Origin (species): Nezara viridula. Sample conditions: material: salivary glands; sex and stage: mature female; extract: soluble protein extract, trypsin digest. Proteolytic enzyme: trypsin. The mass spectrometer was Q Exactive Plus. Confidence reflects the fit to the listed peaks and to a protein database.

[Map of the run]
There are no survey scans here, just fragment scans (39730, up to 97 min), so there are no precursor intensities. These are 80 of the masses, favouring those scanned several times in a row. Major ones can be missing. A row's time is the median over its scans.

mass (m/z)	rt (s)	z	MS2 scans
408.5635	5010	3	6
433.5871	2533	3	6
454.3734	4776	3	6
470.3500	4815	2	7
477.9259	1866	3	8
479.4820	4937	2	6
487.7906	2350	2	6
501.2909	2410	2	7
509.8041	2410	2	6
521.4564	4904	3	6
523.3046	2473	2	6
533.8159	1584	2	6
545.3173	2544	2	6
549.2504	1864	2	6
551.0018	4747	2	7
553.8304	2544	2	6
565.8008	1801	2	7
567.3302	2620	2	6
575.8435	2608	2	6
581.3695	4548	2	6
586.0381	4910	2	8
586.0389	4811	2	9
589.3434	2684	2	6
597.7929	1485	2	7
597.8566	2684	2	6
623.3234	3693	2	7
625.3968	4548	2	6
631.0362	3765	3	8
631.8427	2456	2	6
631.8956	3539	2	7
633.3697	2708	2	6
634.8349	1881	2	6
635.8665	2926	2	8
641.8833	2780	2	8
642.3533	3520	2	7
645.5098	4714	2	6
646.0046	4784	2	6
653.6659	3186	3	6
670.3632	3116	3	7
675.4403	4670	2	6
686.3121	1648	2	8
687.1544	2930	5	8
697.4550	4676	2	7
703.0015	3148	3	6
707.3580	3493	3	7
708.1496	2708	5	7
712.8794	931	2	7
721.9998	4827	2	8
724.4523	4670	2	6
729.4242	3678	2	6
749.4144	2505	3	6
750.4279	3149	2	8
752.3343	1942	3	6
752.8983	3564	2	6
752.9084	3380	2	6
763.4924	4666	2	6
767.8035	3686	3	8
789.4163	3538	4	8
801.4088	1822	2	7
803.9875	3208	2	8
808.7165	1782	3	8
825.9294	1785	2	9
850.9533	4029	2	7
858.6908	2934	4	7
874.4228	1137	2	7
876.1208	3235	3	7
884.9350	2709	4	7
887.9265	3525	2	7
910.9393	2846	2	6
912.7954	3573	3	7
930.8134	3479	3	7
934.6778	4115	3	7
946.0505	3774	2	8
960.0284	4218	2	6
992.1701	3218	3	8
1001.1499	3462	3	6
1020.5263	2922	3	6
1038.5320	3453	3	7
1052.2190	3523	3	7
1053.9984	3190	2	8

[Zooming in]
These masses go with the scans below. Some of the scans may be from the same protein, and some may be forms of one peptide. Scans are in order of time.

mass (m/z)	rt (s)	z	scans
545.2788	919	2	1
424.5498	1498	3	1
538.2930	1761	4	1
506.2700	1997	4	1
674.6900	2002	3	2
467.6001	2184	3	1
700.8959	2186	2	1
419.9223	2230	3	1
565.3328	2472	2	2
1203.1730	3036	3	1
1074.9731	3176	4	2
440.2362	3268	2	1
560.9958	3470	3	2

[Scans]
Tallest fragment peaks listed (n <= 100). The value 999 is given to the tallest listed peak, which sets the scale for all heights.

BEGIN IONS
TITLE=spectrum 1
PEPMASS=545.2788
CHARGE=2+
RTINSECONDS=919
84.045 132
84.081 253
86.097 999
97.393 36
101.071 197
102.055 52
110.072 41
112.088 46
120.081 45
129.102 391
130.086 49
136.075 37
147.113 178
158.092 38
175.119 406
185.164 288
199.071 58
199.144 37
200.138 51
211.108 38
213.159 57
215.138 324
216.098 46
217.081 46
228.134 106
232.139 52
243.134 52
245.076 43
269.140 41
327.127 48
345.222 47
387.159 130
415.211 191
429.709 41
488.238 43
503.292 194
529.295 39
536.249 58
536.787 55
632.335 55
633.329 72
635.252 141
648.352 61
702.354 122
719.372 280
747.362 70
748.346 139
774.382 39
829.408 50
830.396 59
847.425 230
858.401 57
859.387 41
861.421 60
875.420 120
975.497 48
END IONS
Assignments: 175.119 = y(1) +R | 232.139 = y(2) +G | 345.222 = y(3) +L | 503.292 = y(5) +SA | 632.335 = y(6) +E | 719.372 = y(7) +S | 847.425 = y(8) +Q | 243.134 = b(2) +LE | 158.092 = y(1)-NH3 | 829.408 = y(8)-H2O | 830.396 = y(8)-NH3 | 415.211 = y(8)-H2O 2+ | 215.138 = a(2) | 199.071 = int. SE-H2O | 216.098 = int. QS | 217.081 = int. SE | 84.045 = imm E-H2O | 86.097 = imm L/I | 101.071 = imm Q | 102.055 = imm E | 112.088 = imm R-NH3
Putative IDs:
1) LEQSESALGR (prob. 99%)
From: COP9 signalosome complex subunit 5 (NEZAVI_LOCUS12046, A0A9P0MU34)

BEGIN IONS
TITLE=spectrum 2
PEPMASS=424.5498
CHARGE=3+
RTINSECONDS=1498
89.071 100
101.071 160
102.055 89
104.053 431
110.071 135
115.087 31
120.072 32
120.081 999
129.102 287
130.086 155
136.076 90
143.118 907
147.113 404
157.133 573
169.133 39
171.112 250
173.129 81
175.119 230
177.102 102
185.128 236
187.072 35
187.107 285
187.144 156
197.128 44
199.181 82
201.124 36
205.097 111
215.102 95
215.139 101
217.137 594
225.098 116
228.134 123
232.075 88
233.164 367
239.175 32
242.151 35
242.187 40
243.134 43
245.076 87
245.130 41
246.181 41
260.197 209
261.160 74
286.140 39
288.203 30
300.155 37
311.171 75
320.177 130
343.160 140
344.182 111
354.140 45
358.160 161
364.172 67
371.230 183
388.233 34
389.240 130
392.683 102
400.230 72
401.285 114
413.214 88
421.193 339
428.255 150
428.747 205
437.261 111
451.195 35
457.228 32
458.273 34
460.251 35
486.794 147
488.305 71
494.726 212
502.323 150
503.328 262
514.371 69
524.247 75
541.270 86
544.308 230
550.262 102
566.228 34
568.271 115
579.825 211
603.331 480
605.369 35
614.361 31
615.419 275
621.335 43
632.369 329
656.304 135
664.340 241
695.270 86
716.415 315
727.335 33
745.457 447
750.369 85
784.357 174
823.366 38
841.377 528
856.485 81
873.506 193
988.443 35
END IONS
Assignments: 147.113 = y(1) +K | 413.214 = y(3) +HE | 541.270 = y(4) +Q | 656.304 = y(5) +D | 727.335 = y(6) +A | 364.172 = y(6) 2+ | 784.357 = y(7) +G | 392.683 = y(7) 2+ | 841.377 = y(8) +G | 421.193 = y(8) 2+ | 988.443 = y(9) +F | 494.726 = y(9) 2+ | 171.112 = b(2) +GL | 129.102 = y(1)-H2O | 130.086 = y(1)-NH3 | 524.247 = y(4)-NH3 | 823.366 = y(8)-H2O | 143.118 = a(2) | 101.071 = imm Q | 102.055 = imm E | 110.071 = imm H | 120.081 = imm F
Putative IDs:
1) GLLFGGADQHEK (prob. 99%)
From: COP9 signalosome complex subunit 5 (NEZAVI_LOCUS12046, A0A9P0MU34)

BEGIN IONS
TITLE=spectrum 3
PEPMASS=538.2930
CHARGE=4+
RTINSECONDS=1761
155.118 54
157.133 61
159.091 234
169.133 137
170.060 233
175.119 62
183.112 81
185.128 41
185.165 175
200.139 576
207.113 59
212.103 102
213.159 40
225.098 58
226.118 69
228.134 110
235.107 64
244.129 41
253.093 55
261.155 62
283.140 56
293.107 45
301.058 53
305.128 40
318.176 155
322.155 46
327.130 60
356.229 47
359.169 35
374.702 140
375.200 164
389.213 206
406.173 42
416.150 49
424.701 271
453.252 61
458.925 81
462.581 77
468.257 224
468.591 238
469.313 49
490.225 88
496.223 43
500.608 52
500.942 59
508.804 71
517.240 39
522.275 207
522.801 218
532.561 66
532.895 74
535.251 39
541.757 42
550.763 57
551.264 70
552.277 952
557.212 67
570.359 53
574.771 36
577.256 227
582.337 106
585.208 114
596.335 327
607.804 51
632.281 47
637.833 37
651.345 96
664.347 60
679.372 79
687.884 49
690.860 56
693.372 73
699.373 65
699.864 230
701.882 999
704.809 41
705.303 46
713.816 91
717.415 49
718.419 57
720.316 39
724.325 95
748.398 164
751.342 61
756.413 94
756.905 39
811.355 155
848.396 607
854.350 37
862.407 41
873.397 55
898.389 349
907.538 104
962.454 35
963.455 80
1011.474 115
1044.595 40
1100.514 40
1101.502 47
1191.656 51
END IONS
Assignments: 261.155 = y(2) +NK | 318.176 = y(3) +G | 389.213 = y(4) +A | 552.277 = y(5) +Y | 651.345 = y(6) +V | 748.398 = y(7) +P | 374.702 = y(7) 2+ | 356.229 = b(4) | 469.313 = b(5) +I | 570.359 = b(6) +T | 907.538 = b(9) +ISH | 1044.595 = b(10) +H | 522.801 = b(10) 2+ | 1191.656 = b(11) +F | 596.335 = b(11) 2+ | 701.882 = b(13) 2+ +PN | 468.257 = b(13) 3+ | 500.608 = b(14) 3+ +P | 244.129 = y(2)-NH3 | 535.251 = y(5)-NH3 | 226.118 = b(3)-NH3 | 693.372 = b(13)-NH3 2+ | 228.134 = int. GGI | 359.169 = int. FPN | 406.173 = int. YAGN | 468.591 = b(13) 3+ M+1 | 500.942 = b(14) 3+ M+1
Putative IDs:
1) KGGIITISHHFPNPVYAGNK (prob. 99%)
From: GH26 domain-containing protein (NEZAVI_LOCUS687, A0A9P0E6F0)

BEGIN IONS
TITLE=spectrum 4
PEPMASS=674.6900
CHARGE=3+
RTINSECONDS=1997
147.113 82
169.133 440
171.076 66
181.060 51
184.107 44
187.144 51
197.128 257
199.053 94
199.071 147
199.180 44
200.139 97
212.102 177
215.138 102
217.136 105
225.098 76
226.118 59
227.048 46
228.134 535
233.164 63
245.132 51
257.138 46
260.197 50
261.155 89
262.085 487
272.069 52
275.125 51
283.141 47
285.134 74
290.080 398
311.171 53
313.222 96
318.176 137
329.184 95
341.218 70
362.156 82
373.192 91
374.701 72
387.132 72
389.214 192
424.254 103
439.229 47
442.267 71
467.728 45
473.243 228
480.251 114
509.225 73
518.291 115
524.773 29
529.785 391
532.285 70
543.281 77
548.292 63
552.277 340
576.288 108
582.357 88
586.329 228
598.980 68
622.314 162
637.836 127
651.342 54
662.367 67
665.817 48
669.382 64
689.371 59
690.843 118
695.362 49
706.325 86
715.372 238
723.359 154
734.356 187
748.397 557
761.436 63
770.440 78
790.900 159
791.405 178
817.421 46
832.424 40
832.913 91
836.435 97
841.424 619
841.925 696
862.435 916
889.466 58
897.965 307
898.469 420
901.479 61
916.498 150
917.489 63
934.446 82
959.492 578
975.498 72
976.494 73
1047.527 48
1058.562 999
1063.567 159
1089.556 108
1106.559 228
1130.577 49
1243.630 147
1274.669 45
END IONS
Compared with scan 3, this peptide measures about 128.09 Da lighter. The peaks in common include that scan's y(2), y(3), y(4), y(5), y(6), y(7) and y(7) 2+. Shifted by that mass: that scan's b(4) to 228.134 (b(3) here), b(5) to 341.218 (b(4) here), b(6) to 442.267 (b(5) here), b(10) to 916.498 (b(9) here), b(11) to 1063.567 (b(10) here).
Assignments: 147.113 = y(1) +K | 261.155 = y(2) +N | 318.176 = y(3) +G | 389.214 = y(4) +A | 552.277 = y(5) +Y | 651.342 = y(6) +V | 748.397 = y(7) +P | 374.701 = y(7) 2+ | 862.435 = y(8) +N | 959.492 = y(9) +P | 480.251 = y(9) 2+ | 1106.559 = y(10) +F | 1243.630 = y(11) +H | 622.314 = y(11) 2+ | 690.843 = y(12) 2+ +H | 734.356 = y(13) 2+ +S | 790.900 = y(14) 2+ +I | 841.424 = y(15) 2+ +T | 897.965 = y(16) 2+ +I | 598.980 = y(16) 3+ | 228.134 = b(3) +GGI | 341.218 = b(4) +I | 442.267 = b(5) +T | 916.498 = b(9) | 1063.567 = b(10) +F | 532.285 = b(10) 2+ | 1274.669 = b(12) +PN | 637.836 = b(12) 2+ | 817.421 = b(15) 2+ +PVY | 832.424 = y(15)-H2O 2+ | 832.913 = y(15)-NH3 2+ | 424.254 = b(5)-H2O | 761.436 = b(8)-H2O | 200.139 = a(3) | 313.222 = a(4) | 169.133 = int. PV-CO | 184.107 = int. PN-CO | 187.144 = int. IT-CO | 197.128 = int. PV | 212.102 = int. PN | 215.138 = int. IT | 225.098 = int. SH | 257.138 = int. HF-CO | 275.125 = int. HH | 285.134 = int. HF | 311.171 = int. NPV | 362.156 = int. SHH | 439.229 = int. TISH | 509.225 = int. SHHF | 791.405 = y(14) 2+ M+1 | 841.925 = y(15) 2+ M+1 | 898.469 = y(16) 2+ M+1
Putative IDs:
1) GGIITISHHFPNPVYAGNK (prob. 99%)
From: GH26 domain-containing protein (NEZAVI_LOCUS687, A0A9P0E6F0)

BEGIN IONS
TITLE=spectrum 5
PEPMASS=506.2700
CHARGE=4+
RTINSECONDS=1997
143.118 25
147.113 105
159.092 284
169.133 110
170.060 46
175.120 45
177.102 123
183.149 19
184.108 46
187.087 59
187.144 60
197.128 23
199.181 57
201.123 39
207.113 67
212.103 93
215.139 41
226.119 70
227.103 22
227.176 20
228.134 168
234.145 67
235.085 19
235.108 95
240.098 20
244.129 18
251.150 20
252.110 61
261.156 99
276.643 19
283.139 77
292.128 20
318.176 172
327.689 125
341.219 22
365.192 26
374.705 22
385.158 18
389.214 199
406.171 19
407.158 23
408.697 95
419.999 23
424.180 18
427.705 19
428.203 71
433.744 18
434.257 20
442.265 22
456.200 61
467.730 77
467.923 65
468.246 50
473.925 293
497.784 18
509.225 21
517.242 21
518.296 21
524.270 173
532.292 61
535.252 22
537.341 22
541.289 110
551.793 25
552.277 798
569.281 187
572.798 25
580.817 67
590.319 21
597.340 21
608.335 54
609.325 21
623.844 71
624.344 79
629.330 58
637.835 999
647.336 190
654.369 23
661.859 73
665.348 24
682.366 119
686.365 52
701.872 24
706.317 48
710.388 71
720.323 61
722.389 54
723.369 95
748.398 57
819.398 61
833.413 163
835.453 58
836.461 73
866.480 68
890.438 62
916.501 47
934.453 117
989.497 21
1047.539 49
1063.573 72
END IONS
The same neutral mass as scan 4, at another charge and at about the same time. The peaks in common include that scan's b(12) 2+, y(1), y(2), y(3), y(4), y(5), y(7) and y(7) 2+.
Assignments: 147.113 = y(1) +K | 261.156 = y(2) +N | 318.176 = y(3) +G | 389.214 = y(4) +A | 552.277 = y(5) +Y | 276.643 = y(5) 2+ | 748.398 = y(7) +PV | 374.705 = y(7) 2+ | 228.134 = b(3) +GGI | 341.219 = b(4) +I | 442.265 = b(5) +T | 916.501 = b(9) | 1063.573 = b(10) +F | 532.292 = b(10) 2+ | 580.817 = b(11) 2+ +P | 637.835 = b(12) 2+ +N | 686.365 = b(13) 2+ +P | 244.129 = y(2)-NH3 | 535.252 = y(5)-NH3 | 537.341 = b(6)-H2O | 629.330 = b(12)-NH3 2+ | 292.128 = int. YAG | 406.171 = int. YAGN | 509.225 = int. SHHF
Putative IDs:
1) GGIITISHHFPNPVYAGNK (prob. 99%)
From: GH26 domain-containing protein (NEZAVI_LOCUS687, A0A9P0E6F0)

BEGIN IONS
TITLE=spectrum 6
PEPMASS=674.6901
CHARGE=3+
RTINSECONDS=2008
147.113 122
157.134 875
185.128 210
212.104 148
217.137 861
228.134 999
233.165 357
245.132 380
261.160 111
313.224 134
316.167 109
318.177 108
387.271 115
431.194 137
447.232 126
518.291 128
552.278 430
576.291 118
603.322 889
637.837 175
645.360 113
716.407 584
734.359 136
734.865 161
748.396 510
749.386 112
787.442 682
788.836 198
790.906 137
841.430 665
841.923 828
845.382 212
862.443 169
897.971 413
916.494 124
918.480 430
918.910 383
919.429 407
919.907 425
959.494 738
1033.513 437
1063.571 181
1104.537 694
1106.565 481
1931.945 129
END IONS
The same precursor as scan 4 and at about the same time. Shared peaks include scan 4's y(7), y(8), y(9), y(10), y(13) 2+, y(14) 2+, y(15) 2+ and y(16) 2+.
Assignments: 147.113 = y(1) +K | 261.160 = y(2) +N | 318.177 = y(3) +G | 552.278 = y(5) +YA | 748.396 = y(7) +PV | 862.443 = y(8) +N | 959.494 = y(9) +P | 1106.565 = y(10) +F | 734.359 = y(13) 2+ +SHH | 790.906 = y(14) 2+ +I | 841.430 = y(15) 2+ +T | 897.971 = y(16) 2+ +I | 228.134 = b(3) +GGI | 916.494 = b(9) | 1063.571 = b(10) +F | 637.837 = b(12) 2+ +PN | 734.865 = y(13) 2+ M+1
Putative IDs:
1) GGIITISHHFPNPVYAGNK (prob. 99%)
From: GH26 domain-containing protein (NEZAVI_LOCUS687, A0A9P0E6F0)

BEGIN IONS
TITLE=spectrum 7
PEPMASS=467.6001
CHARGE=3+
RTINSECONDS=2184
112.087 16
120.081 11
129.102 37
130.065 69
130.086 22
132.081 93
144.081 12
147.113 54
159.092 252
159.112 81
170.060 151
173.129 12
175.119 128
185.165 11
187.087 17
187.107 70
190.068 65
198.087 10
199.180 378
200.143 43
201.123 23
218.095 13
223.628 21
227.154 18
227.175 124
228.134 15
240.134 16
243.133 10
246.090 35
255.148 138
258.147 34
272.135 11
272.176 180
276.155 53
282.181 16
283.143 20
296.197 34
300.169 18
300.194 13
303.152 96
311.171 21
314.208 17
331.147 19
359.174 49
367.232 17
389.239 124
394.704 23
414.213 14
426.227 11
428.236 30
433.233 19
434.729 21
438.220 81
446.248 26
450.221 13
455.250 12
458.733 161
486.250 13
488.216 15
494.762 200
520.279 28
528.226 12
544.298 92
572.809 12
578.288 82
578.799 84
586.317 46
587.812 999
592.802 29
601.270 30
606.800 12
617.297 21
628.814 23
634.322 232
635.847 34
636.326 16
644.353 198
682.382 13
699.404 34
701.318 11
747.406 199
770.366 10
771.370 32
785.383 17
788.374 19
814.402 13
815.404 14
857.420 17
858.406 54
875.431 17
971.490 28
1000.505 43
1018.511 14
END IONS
Assignments: 175.119 = y(1) +R | 446.248 = y(3) +RD | 223.628 = y(3) 2+ | 394.704 = y(7) 2+ | 875.431 = y(8) +S | 438.220 = y(8) 2+ | 494.762 = y(9) 2+ +L | 544.298 = y(10) 2+ +V | 587.812 = y(11) 2+ +S | 644.353 = y(12) 2+ +L | 227.175 = b(2) +LL | 314.208 = b(3) +S | 272.135 = y(2)-H2O | 428.236 = y(3)-H2O | 601.270 = y(5)-NH3 | 771.370 = y(7)-NH3 | 857.420 = y(8)-H2O | 858.406 = y(8)-NH3 | 971.490 = y(9)-NH3 | 486.250 = y(9)-NH3 2+ | 296.197 = b(3)-H2O | 199.180 = a(2) | 159.112 = int. SV-CO | 173.129 = int. LS-CO | 187.107 = int. SV | 201.123 = int. LS | 228.134 = int. GLG | 282.181 = int. LSV-H2O | 300.194 = int. LSV | 112.087 = imm R-NH3
Putative IDs:
1) LLSVLSGLGDRDR (prob. 99%)
From: GH26 domain-containing protein (NEZAVI_LOCUS687, A0A9P0E6F0)

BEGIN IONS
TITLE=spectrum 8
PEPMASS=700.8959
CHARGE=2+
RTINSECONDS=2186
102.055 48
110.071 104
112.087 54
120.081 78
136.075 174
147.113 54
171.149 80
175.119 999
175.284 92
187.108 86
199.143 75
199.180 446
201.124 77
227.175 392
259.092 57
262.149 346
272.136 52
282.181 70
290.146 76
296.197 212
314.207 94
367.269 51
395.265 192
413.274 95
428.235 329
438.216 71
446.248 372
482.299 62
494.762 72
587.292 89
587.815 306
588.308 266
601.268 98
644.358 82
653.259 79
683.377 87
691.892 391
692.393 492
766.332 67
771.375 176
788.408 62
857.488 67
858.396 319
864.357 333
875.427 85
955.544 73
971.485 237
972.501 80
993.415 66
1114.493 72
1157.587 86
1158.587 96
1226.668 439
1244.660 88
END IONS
Same neutral mass as scan 7, at another charge and at about the same time. Recurring here: scan 7's b(3), y(1), y(3), y(8), y(8) 2+, y(9) 2+, y(11) 2+ and y(12) 2+.
Assignments: 175.119 = y(1) +R | 290.146 = y(2) +D | 446.248 = y(3) +R | 788.408 = y(7) | 875.427 = y(8) +S | 438.216 = y(8) 2+ | 494.762 = y(9) 2+ +L | 587.815 = y(11) 2+ +SV | 644.358 = y(12) 2+ +L | 227.175 = b(2) +LL | 314.207 = b(3) +S | 413.274 = b(4) +V | 955.544 = b(10) | 1226.668 = b(12) +RD | 272.136 = y(2)-H2O | 428.235 = y(3)-H2O | 601.268 = y(5)-NH3 | 771.375 = y(7)-NH3 | 858.396 = y(8)-NH3 | 971.485 = y(9)-NH3 | 1157.587 = y(11)-NH3 | 296.197 = b(3)-H2O | 395.265 = b(4)-H2O | 199.180 = a(2) | 691.892 = prec-H2O 2+ | 692.393 = prec-NH3 2+ | 187.108 = int. SV | 201.124 = int. LS | 112.087 = imm R-NH3 | 1158.587 = y(11)-NH3 M+1
Putative IDs:
1) LLSVLSGLGDRDR (prob. 99%)
From: GH26 domain-containing protein (NEZAVI_LOCUS687, A0A9P0E6F0)

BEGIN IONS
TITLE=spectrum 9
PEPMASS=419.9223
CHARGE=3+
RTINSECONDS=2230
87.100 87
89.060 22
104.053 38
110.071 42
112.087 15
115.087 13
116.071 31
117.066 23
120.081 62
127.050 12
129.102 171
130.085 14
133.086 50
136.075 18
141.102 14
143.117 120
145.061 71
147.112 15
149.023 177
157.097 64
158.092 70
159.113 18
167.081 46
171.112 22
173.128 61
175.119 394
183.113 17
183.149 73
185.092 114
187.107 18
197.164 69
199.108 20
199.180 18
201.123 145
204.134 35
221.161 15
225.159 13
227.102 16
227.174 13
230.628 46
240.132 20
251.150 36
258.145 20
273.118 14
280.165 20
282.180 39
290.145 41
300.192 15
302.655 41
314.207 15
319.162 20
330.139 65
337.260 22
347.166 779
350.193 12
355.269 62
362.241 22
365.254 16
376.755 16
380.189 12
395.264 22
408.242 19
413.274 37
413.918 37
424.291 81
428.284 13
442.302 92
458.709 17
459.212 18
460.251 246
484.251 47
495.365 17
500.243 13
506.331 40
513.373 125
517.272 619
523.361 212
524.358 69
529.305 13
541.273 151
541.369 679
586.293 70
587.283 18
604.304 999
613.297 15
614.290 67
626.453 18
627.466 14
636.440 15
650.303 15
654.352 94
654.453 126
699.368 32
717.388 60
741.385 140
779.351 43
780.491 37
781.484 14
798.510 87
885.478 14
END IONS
Assignments: 175.119 = y(1) +R | 290.145 = y(2) +D | 347.166 = y(3) +G | 460.251 = y(4) +L | 230.628 = y(4) 2+ | 517.272 = y(5) +G | 604.304 = y(6) +S | 302.655 = y(6) 2+ | 717.388 = y(7) +L | 355.269 = b(3) +KLL | 442.302 = b(4) +S | 541.369 = b(5) +V | 654.453 = b(6) +L | 798.510 = b(8) +SG | 158.092 = y(1)-NH3 | 273.118 = y(2)-NH3 | 330.139 = y(3)-NH3 | 500.243 = y(5)-NH3 | 586.293 = y(6)-H2O | 587.283 = y(6)-NH3 | 350.193 = y(7)-H2O 2+ | 885.478 = y(9)-H2O | 225.159 = b(2)-NH3 | 337.260 = b(3)-H2O | 424.291 = b(4)-H2O | 523.361 = b(5)-H2O | 636.440 = b(6)-H2O | 362.241 = b(7)-H2O 2+ | 780.491 = b(8)-H2O | 781.484 = b(8)-NH3 | 513.373 = a(5) | 413.918 = prec-H2O 3+ | 117.066 = int. SG-CO | 127.050 = int. SG-H2O | 143.117 = int. GL-CO | 145.061 = int. SG | 159.113 = int. SV-CO | 171.112 = int. GL | 173.128 = int. LS-CO | 183.113 = int. LS-H2O | 187.107 = int. SV | 199.180 = int. LL-CO | 201.123 = int. LS | 227.174 = int. LL | 240.132 = int. LSG-H2O | 258.145 = int. LSG | 282.180 = int. LSV-H2O | 300.192 = int. LSV | 314.207 = int. LLS | 413.274 = int. LLSV | 112.087 = imm R-NH3
Putative IDs:
1) KLLSVLSGLGDR (prob. 99%)
From: GH26 domain-containing protein (NEZAVI_LOCUS687, A0A9P0E6F0)

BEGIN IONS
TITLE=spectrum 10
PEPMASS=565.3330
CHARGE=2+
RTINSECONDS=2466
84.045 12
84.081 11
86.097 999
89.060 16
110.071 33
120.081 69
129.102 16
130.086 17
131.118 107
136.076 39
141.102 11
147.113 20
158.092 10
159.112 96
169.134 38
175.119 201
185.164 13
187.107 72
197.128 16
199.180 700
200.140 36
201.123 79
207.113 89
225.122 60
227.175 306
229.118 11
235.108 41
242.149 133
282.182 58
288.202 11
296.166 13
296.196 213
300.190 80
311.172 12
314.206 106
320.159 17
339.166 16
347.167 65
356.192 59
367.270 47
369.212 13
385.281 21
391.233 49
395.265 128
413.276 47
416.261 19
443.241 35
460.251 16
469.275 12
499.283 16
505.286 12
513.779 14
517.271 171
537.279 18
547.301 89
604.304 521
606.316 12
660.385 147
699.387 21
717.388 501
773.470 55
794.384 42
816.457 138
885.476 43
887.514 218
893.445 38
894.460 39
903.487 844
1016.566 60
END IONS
Relative to scan 9, the neutral mass is about 128.09 Da lighter. Recurring here: scan 9's y(1), y(3), y(4), y(5), y(6) and y(7). Shifted by that mass: scan 9's b(3) to 227.175 (b(2) here), b(4) to 314.206 (b(3) here), b(5) to 413.276 (b(4) here).
Assignments: 175.119 = y(1) +R | 347.167 = y(3) +GD | 460.251 = y(4) +L | 517.271 = y(5) +G | 604.304 = y(6) +S | 717.388 = y(7) +L | 816.457 = y(8) +V | 903.487 = y(9) +S | 1016.566 = y(10) +L | 227.175 = b(2) +LL | 314.206 = b(3) +S | 413.276 = b(4) +V | 158.092 = y(1)-NH3 | 885.476 = y(9)-H2O | 443.241 = y(9)-H2O 2+ | 296.196 = b(3)-H2O | 395.265 = b(4)-H2O | 199.180 = a(2) | 385.281 = a(4) | 159.112 = int. SV-CO | 187.107 = int. SV | 201.123 = int. LS | 282.182 = int. LSV-H2O | 300.190 = int. LSV | 86.097 = imm L/I
Putative IDs:
1) LLSVLSGLGDR (prob. 99%)
From: GH26 domain-containing protein (NEZAVI_LOCUS687, A0A9P0E6F0)

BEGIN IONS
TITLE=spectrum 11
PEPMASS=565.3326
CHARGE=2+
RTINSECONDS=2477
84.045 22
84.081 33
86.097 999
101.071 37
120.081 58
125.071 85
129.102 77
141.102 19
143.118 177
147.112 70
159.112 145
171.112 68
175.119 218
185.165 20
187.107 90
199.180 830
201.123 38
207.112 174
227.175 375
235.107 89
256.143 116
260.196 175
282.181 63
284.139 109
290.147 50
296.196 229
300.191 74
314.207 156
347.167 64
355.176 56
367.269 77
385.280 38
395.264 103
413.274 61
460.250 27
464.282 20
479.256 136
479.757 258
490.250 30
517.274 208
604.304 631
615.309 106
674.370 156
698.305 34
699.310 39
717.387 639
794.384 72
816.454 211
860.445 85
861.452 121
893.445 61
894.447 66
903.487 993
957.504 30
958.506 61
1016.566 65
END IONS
Same precursor as scan 10 and at about the same time. Shared peaks include scan 10's y(3), y(4), y(5), y(6), y(7), y(8), y(9) and y(10).
Assignments: 175.119 = y(1) +R | 290.147 = y(2) +D | 347.167 = y(3) +G | 460.250 = y(4) +L | 517.274 = y(5) +G | 604.304 = y(6) +S | 717.387 = y(7) +L | 816.454 = y(8) +V | 903.487 = y(9) +S | 1016.566 = y(10) +L | 227.175 = b(2) +LL | 314.207 = b(3) +S | 413.274 = b(4) +V | 296.196 = b(3)-H2O | 395.264 = b(4)-H2O | 199.180 = a(2) | 385.280 = a(4) | 143.118 = int. GL-CO | 159.112 = int. SV-CO | 171.112 = int. GL | 187.107 = int. SV | 201.123 = int. LS | 282.181 = int. LSV-H2O | 300.191 = int. LSV | 86.097 = imm L/I
Putative IDs:
1) LLSVLSGLGDR (prob. 99%)
From: GH26 domain-containing protein (NEZAVI_LOCUS687, A0A9P0E6F0)

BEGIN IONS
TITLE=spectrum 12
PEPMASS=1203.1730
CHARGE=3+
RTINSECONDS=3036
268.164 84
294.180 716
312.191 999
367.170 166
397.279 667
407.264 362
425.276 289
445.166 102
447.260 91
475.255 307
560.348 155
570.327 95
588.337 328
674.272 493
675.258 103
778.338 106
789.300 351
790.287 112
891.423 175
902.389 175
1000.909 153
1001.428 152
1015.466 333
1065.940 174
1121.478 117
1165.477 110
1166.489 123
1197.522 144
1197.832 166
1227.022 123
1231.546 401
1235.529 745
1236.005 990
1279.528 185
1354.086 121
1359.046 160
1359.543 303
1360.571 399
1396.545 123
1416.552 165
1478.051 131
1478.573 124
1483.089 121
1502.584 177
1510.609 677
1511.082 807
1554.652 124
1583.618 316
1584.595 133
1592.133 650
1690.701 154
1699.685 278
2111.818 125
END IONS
Assignments: 367.170 = y(3) +HPN | 674.272 = y(5) +C[Carbamidomethyl]F | 789.300 = y(6) +D | 902.389 = y(7) +I | 1015.466 = y(8) +L | 1231.546 = y(10) +TD | 1360.571 = y(11) +E | 1554.652 = y(13) +GH | 1000.909 = y(17) 2+ | 1359.046 = y(23) 2+ | 1416.552 = y(24) 2+ +D | 1510.609 = y(26) 2+ +GM | 1592.133 = y(27) 2+ +Y | 1165.477 = y(30) 3+ +PTI | 312.191 = b(3) +LPT | 425.276 = b(4) +I | 588.337 = b(5) +Y | 891.423 = b(8) +GMD | 1235.529 = b(11) +C[Carbamidomethyl]SP | 1227.022 = y(21)-NH3 2+ | 1583.618 = y(27)-NH3 2+ | 294.180 = b(3)-H2O | 407.264 = b(4)-H2O | 570.327 = b(5)-H2O | 1690.701 = b(15)-H2O | 397.279 = a(4) | 1197.522 = prec-NH3 3+ | 445.166 = int. C[Carbamidomethyl]FH | 475.255 = int. PTIY | 1359.543 = y(23) 2+ M+1
Putative IDs:
1) LPTIYGMDC[Carbamidomethyl]SPGWETTEDGHETDLIDC[Carbamidomethyl]FHPN (prob. 99%)
From: GH26 domain-containing protein (NEZAVI_LOCUS687, A0A9P0E6F0)

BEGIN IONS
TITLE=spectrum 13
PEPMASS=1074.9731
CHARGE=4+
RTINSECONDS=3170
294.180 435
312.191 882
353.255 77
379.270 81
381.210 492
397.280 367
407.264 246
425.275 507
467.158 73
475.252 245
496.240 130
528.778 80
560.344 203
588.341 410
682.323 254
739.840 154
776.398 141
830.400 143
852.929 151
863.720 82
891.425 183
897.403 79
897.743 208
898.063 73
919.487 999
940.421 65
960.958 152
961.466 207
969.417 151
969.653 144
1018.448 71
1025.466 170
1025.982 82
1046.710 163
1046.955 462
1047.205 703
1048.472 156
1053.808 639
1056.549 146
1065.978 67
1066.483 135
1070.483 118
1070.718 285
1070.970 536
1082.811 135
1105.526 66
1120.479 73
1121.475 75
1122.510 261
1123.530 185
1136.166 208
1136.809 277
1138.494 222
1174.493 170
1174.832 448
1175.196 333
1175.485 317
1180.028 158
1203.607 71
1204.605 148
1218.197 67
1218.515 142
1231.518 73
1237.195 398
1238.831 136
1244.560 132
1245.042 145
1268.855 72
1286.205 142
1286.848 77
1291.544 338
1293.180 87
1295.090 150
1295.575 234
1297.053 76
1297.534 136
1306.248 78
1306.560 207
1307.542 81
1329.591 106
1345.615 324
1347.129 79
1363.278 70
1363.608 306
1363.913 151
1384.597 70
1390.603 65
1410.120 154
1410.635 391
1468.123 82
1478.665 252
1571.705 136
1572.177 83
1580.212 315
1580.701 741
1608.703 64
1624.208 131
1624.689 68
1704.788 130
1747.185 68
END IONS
Against scan 12, the neutral mass is about 689.37 Da heavier. The peaks in common include that scan's b(3), b(4), b(5) and b(8). Moved by the same mass, divided by the ion's charge: that scan's y(3) to 1056.549 (y(9) here), y(17) 2+ to 1345.615 (y(23) 2+ here).
Assignments: 381.210 = y(3) +YAK | 496.240 = y(4) +D | 919.487 = y(8) | 1056.549 = y(9) +H | 528.778 = y(9) 2+ | 1203.607 = y(10) +F | 682.323 = y(11) 2+ +C[Carbamidomethyl] | 739.840 = y(12) 2+ +D | 852.929 = y(14) 2+ +LI | 960.958 = y(16) 2+ +TD | 1025.466 = y(17) 2+ +E | 1122.510 = y(19) 2+ +GH | 1180.028 = y(20) 2+ +D | 1244.560 = y(21) 2+ +E | 1295.090 = y(22) 2+ +T | 863.720 = y(22) 3+ | 1345.615 = y(23) 2+ +T | 897.403 = y(23) 3+ | 940.421 = y(24) 3+ +E | 1580.212 = y(27) 2+ +PGW | 1053.808 = y(27) 3+ | 1082.811 = y(28) 3+ +S | 1136.166 = y(29) 3+ +C[Carbamidomethyl] | 1174.493 = y(30) 3+ +D | 1218.197 = y(31) 3+ +M | 1237.195 = y(32) 3+ +G | 1291.544 = y(33) 3+ +Y | 1046.710 = y(36) 4+ +PTI | 312.191 = b(3) +LPT | 425.275 = b(4) +I | 588.341 = b(5) +Y | 776.398 = b(7) +GM | 891.425 = b(8) +D | 1138.494 = b(10) +C[Carbamidomethyl]S | 1478.665 = b(13) +PGW | 1297.053 = b(23) 2+ | 1410.120 = b(25) 2+ +LI | 1306.248 = b(34) 3+ | 1571.705 = y(27)-NH3 2+ | 294.180 = b(3)-H2O | 407.264 = b(4)-H2O | 1120.479 = b(10)-H2O | 397.280 = a(4) | 560.344 = a(5) | 1070.483 = prec-H2O 4+ | 1070.718 = prec-NH3 4+ | 467.158 = int. YGMD | 475.252 = int. PTIY | 897.743 = y(23) 3+ M+1 | 961.466 = y(16) 2+ M+1 | 1046.955 = y(36) 4+ M+1 | 1047.205 = y(36) 4+ M+2 | 1070.970 = prec-NH3 4+ M+1 | 1121.475 = b(10)-H2O M+1 | 1174.832 = y(30) 3+ M+1 | 1580.701 = y(27) 2+ M+1
Putative IDs:
1) LPTIYGMDC[Carbamidomethyl]SPGWETTEDGHETDLIDC[Carbamidomethyl]FHPNIVDYAK (prob. 99%)
From: GH26 domain-containing protein (NEZAVI_LOCUS687, A0A9P0E6F0)

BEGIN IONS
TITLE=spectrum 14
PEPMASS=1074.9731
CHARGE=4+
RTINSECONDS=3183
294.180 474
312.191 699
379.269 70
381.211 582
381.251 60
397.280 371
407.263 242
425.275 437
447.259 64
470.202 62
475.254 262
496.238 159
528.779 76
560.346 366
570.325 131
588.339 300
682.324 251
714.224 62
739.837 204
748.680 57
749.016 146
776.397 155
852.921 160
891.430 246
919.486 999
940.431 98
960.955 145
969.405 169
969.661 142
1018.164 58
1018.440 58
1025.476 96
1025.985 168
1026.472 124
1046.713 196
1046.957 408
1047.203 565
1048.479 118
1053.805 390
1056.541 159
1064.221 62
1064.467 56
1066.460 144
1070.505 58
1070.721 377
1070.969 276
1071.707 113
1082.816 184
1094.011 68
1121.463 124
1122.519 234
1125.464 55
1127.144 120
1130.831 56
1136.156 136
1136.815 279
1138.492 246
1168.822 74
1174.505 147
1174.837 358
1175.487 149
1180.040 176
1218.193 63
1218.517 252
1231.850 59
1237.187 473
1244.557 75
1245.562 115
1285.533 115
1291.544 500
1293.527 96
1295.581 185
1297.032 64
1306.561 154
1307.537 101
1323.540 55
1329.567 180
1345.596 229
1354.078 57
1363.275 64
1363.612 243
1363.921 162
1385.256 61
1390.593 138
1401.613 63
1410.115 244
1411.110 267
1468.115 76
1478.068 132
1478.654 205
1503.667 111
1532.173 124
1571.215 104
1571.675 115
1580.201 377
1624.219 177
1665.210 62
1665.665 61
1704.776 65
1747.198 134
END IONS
The same precursor as scan 13 and at about the same time. Recurring here: scan 13's y(27) 2+, y(27) 3+, y(28) 3+, y(29) 3+, y(30) 3+, y(31) 3+, y(32) 3+ and y(33) 3+.
Assignments: 381.211 = y(3) +YAK | 496.238 = y(4) +D | 919.486 = y(8) | 1056.541 = y(9) +H | 528.779 = y(9) 2+ | 682.324 = y(11) 2+ +C[Carbamidomethyl]F | 739.837 = y(12) 2+ +D | 852.921 = y(14) 2+ +LI | 960.955 = y(16) 2+ +TD | 1025.476 = y(17) 2+ +E | 1094.011 = y(18) 2+ +H | 1122.519 = y(19) 2+ +G | 748.680 = y(19) 3+ | 1180.040 = y(20) 2+ +D | 1244.557 = y(21) 2+ +E | 1345.596 = y(23) 2+ +TT | 940.431 = y(24) 3+ +E | 1580.201 = y(27) 2+ +PGW | 1053.805 = y(27) 3+ | 1082.816 = y(28) 3+ +S | 1136.156 = y(29) 3+ +C[Carbamidomethyl] | 1174.505 = y(30) 3+ +D | 1218.193 = y(31) 3+ +M | 1237.187 = y(32) 3+ +G | 1291.544 = y(33) 3+ +Y | 312.191 = b(3) +LPT | 425.275 = b(4) +I | 588.339 = b(5) +Y | 776.397 = b(7) +GM | 891.430 = b(8) +D | 1138.492 = b(10) +C[Carbamidomethyl]S | 1478.654 = b(13) +PGW | 1297.032 = b(23) 2+ | 1410.115 = b(25) 2+ +LI | 1401.613 = y(24)-NH3 2+ | 1571.215 = y(27)-H2O 2+ | 1571.675 = y(27)-NH3 2+ | 294.180 = b(3)-H2O | 407.263 = b(4)-H2O | 570.325 = b(5)-H2O | 397.280 = a(4) | 560.346 = a(5) | 1070.721 = prec-NH3 4+ | 470.202 = int. PGWE | 475.254 = int. PTIY | 749.016 = y(19) 3+ M+1 | 1025.985 = y(17) 2+ M+1 | 1070.969 = prec-NH3 4+ M+1 | 1174.837 = y(30) 3+ M+1 | 1218.517 = y(31) 3+ M+1
Putative IDs:
1) LPTIYGMDC[Carbamidomethyl]SPGWETTEDGHETDLIDC[Carbamidomethyl]FHPNIVDYAK (prob. 99%)
From: GH26 domain-containing protein (NEZAVI_LOCUS687, A0A9P0E6F0)

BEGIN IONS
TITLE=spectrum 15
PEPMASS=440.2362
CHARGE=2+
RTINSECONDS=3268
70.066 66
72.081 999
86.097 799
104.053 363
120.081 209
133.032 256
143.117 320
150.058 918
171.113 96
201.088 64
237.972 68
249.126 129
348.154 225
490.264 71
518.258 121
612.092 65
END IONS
Assignments: 150.058 = y(1) +M | 249.126 = b(2) +FT | 70.066 = imm P | 72.081 = imm V | 104.053 = imm M | 120.081 = imm F
Putative IDs:
1) FTVVPVSM (prob. 35%)
From: DUF389 domain-containing protein (NEZAVI_LOCUS11763, A0A9P0HJE2), if the peptide is right

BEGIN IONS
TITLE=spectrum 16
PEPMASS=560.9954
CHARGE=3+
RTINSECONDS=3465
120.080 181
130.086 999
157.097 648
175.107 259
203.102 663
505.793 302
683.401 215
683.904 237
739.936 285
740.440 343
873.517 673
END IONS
Assignments: 873.517 = y(8) | 505.793 = y(9) 2+ +H | 683.401 = y(12) 2+ +EII | 739.936 = y(13) 2+ +I | 203.102 = b(2) +TT | 130.086 = y(1)-NH3 | 175.107 = a(2) | 683.904 = y(12) 2+ M+1 | 740.440 = y(13) 2+ M+1
Putative IDs:
1) TTIEIIHGLMAQIIK (prob. 90%)
From: COP9 signalosome complex subunit 5 (NEZAVI_LOCUS12046, A0A9P0MU34)

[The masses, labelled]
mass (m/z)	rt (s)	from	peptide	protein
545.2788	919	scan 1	LEQSESALGR	COP9 signalosome complex subunit 5 (A0A9P0MU34)
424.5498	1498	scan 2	GLLFGGADQHEK	COP9 signalosome complex subunit 5 (A0A9P0MU34)
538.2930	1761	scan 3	KGGIITISHHFPNPVYAGNK	GH26 domain-containing protein (A0A9P0E6F0)
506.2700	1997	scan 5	GGIITISHHFPNPVYAGNK	GH26 domain-containing protein (A0A9P0E6F0)
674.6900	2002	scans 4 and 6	GGIITISHHFPNPVYAGNK	GH26 domain-containing protein (A0A9P0E6F0)
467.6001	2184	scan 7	LLSVLSGLGDRDR	GH26 domain-containing protein (A0A9P0E6F0)
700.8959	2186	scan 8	LLSVLSGLGDRDR	GH26 domain-containing protein (A0A9P0E6F0)
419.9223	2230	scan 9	KLLSVLSGLGDR	GH26 domain-containing protein (A0A9P0E6F0)
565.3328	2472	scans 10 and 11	LLSVLSGLGDR	GH26 domain-containing protein (A0A9P0E6F0)
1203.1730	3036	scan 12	LPTIYGMDC[Carbamidomethyl]SPGWETTEDGHETDLIDC[Carbamidomethyl]FHPN	GH26 domain-containing protein (A0A9P0E6F0)
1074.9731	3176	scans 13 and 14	LPTIYGMDC[Carbamidomethyl]SPGWETTEDGHETDLIDC[Carbamidomethyl]FHPNIVDYAK	GH26 domain-containing protein (A0A9P0E6F0)
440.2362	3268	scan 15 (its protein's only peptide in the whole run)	FTVVPVSM (only a guess)	DUF389 domain-containing protein (A0A9P0HJE2), if the peptide is right (rests on one peptide)
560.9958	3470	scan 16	TTIEIIHGLMAQIIK	COP9 signalosome complex subunit 5 (A0A9P0MU34)

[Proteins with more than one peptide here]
- Scans 1, 2 and 16: 3 peptides of COP9 signalosome complex subunit 5 (NEZAVI_LOCUS12046, A0A9P0MU34). These scans cover residues 278-299 and 315-329 of its 342 residues.
- Scans 3, 4, 5, 6, 7, 8, 9, 10, 11, 12, 13 and 14: 7 peptides of GH26 domain-containing protein (NEZAVI_LOCUS687, A0A9P0E6F0). These scans cover residues 58-71 and 104-160 of its 374 residues.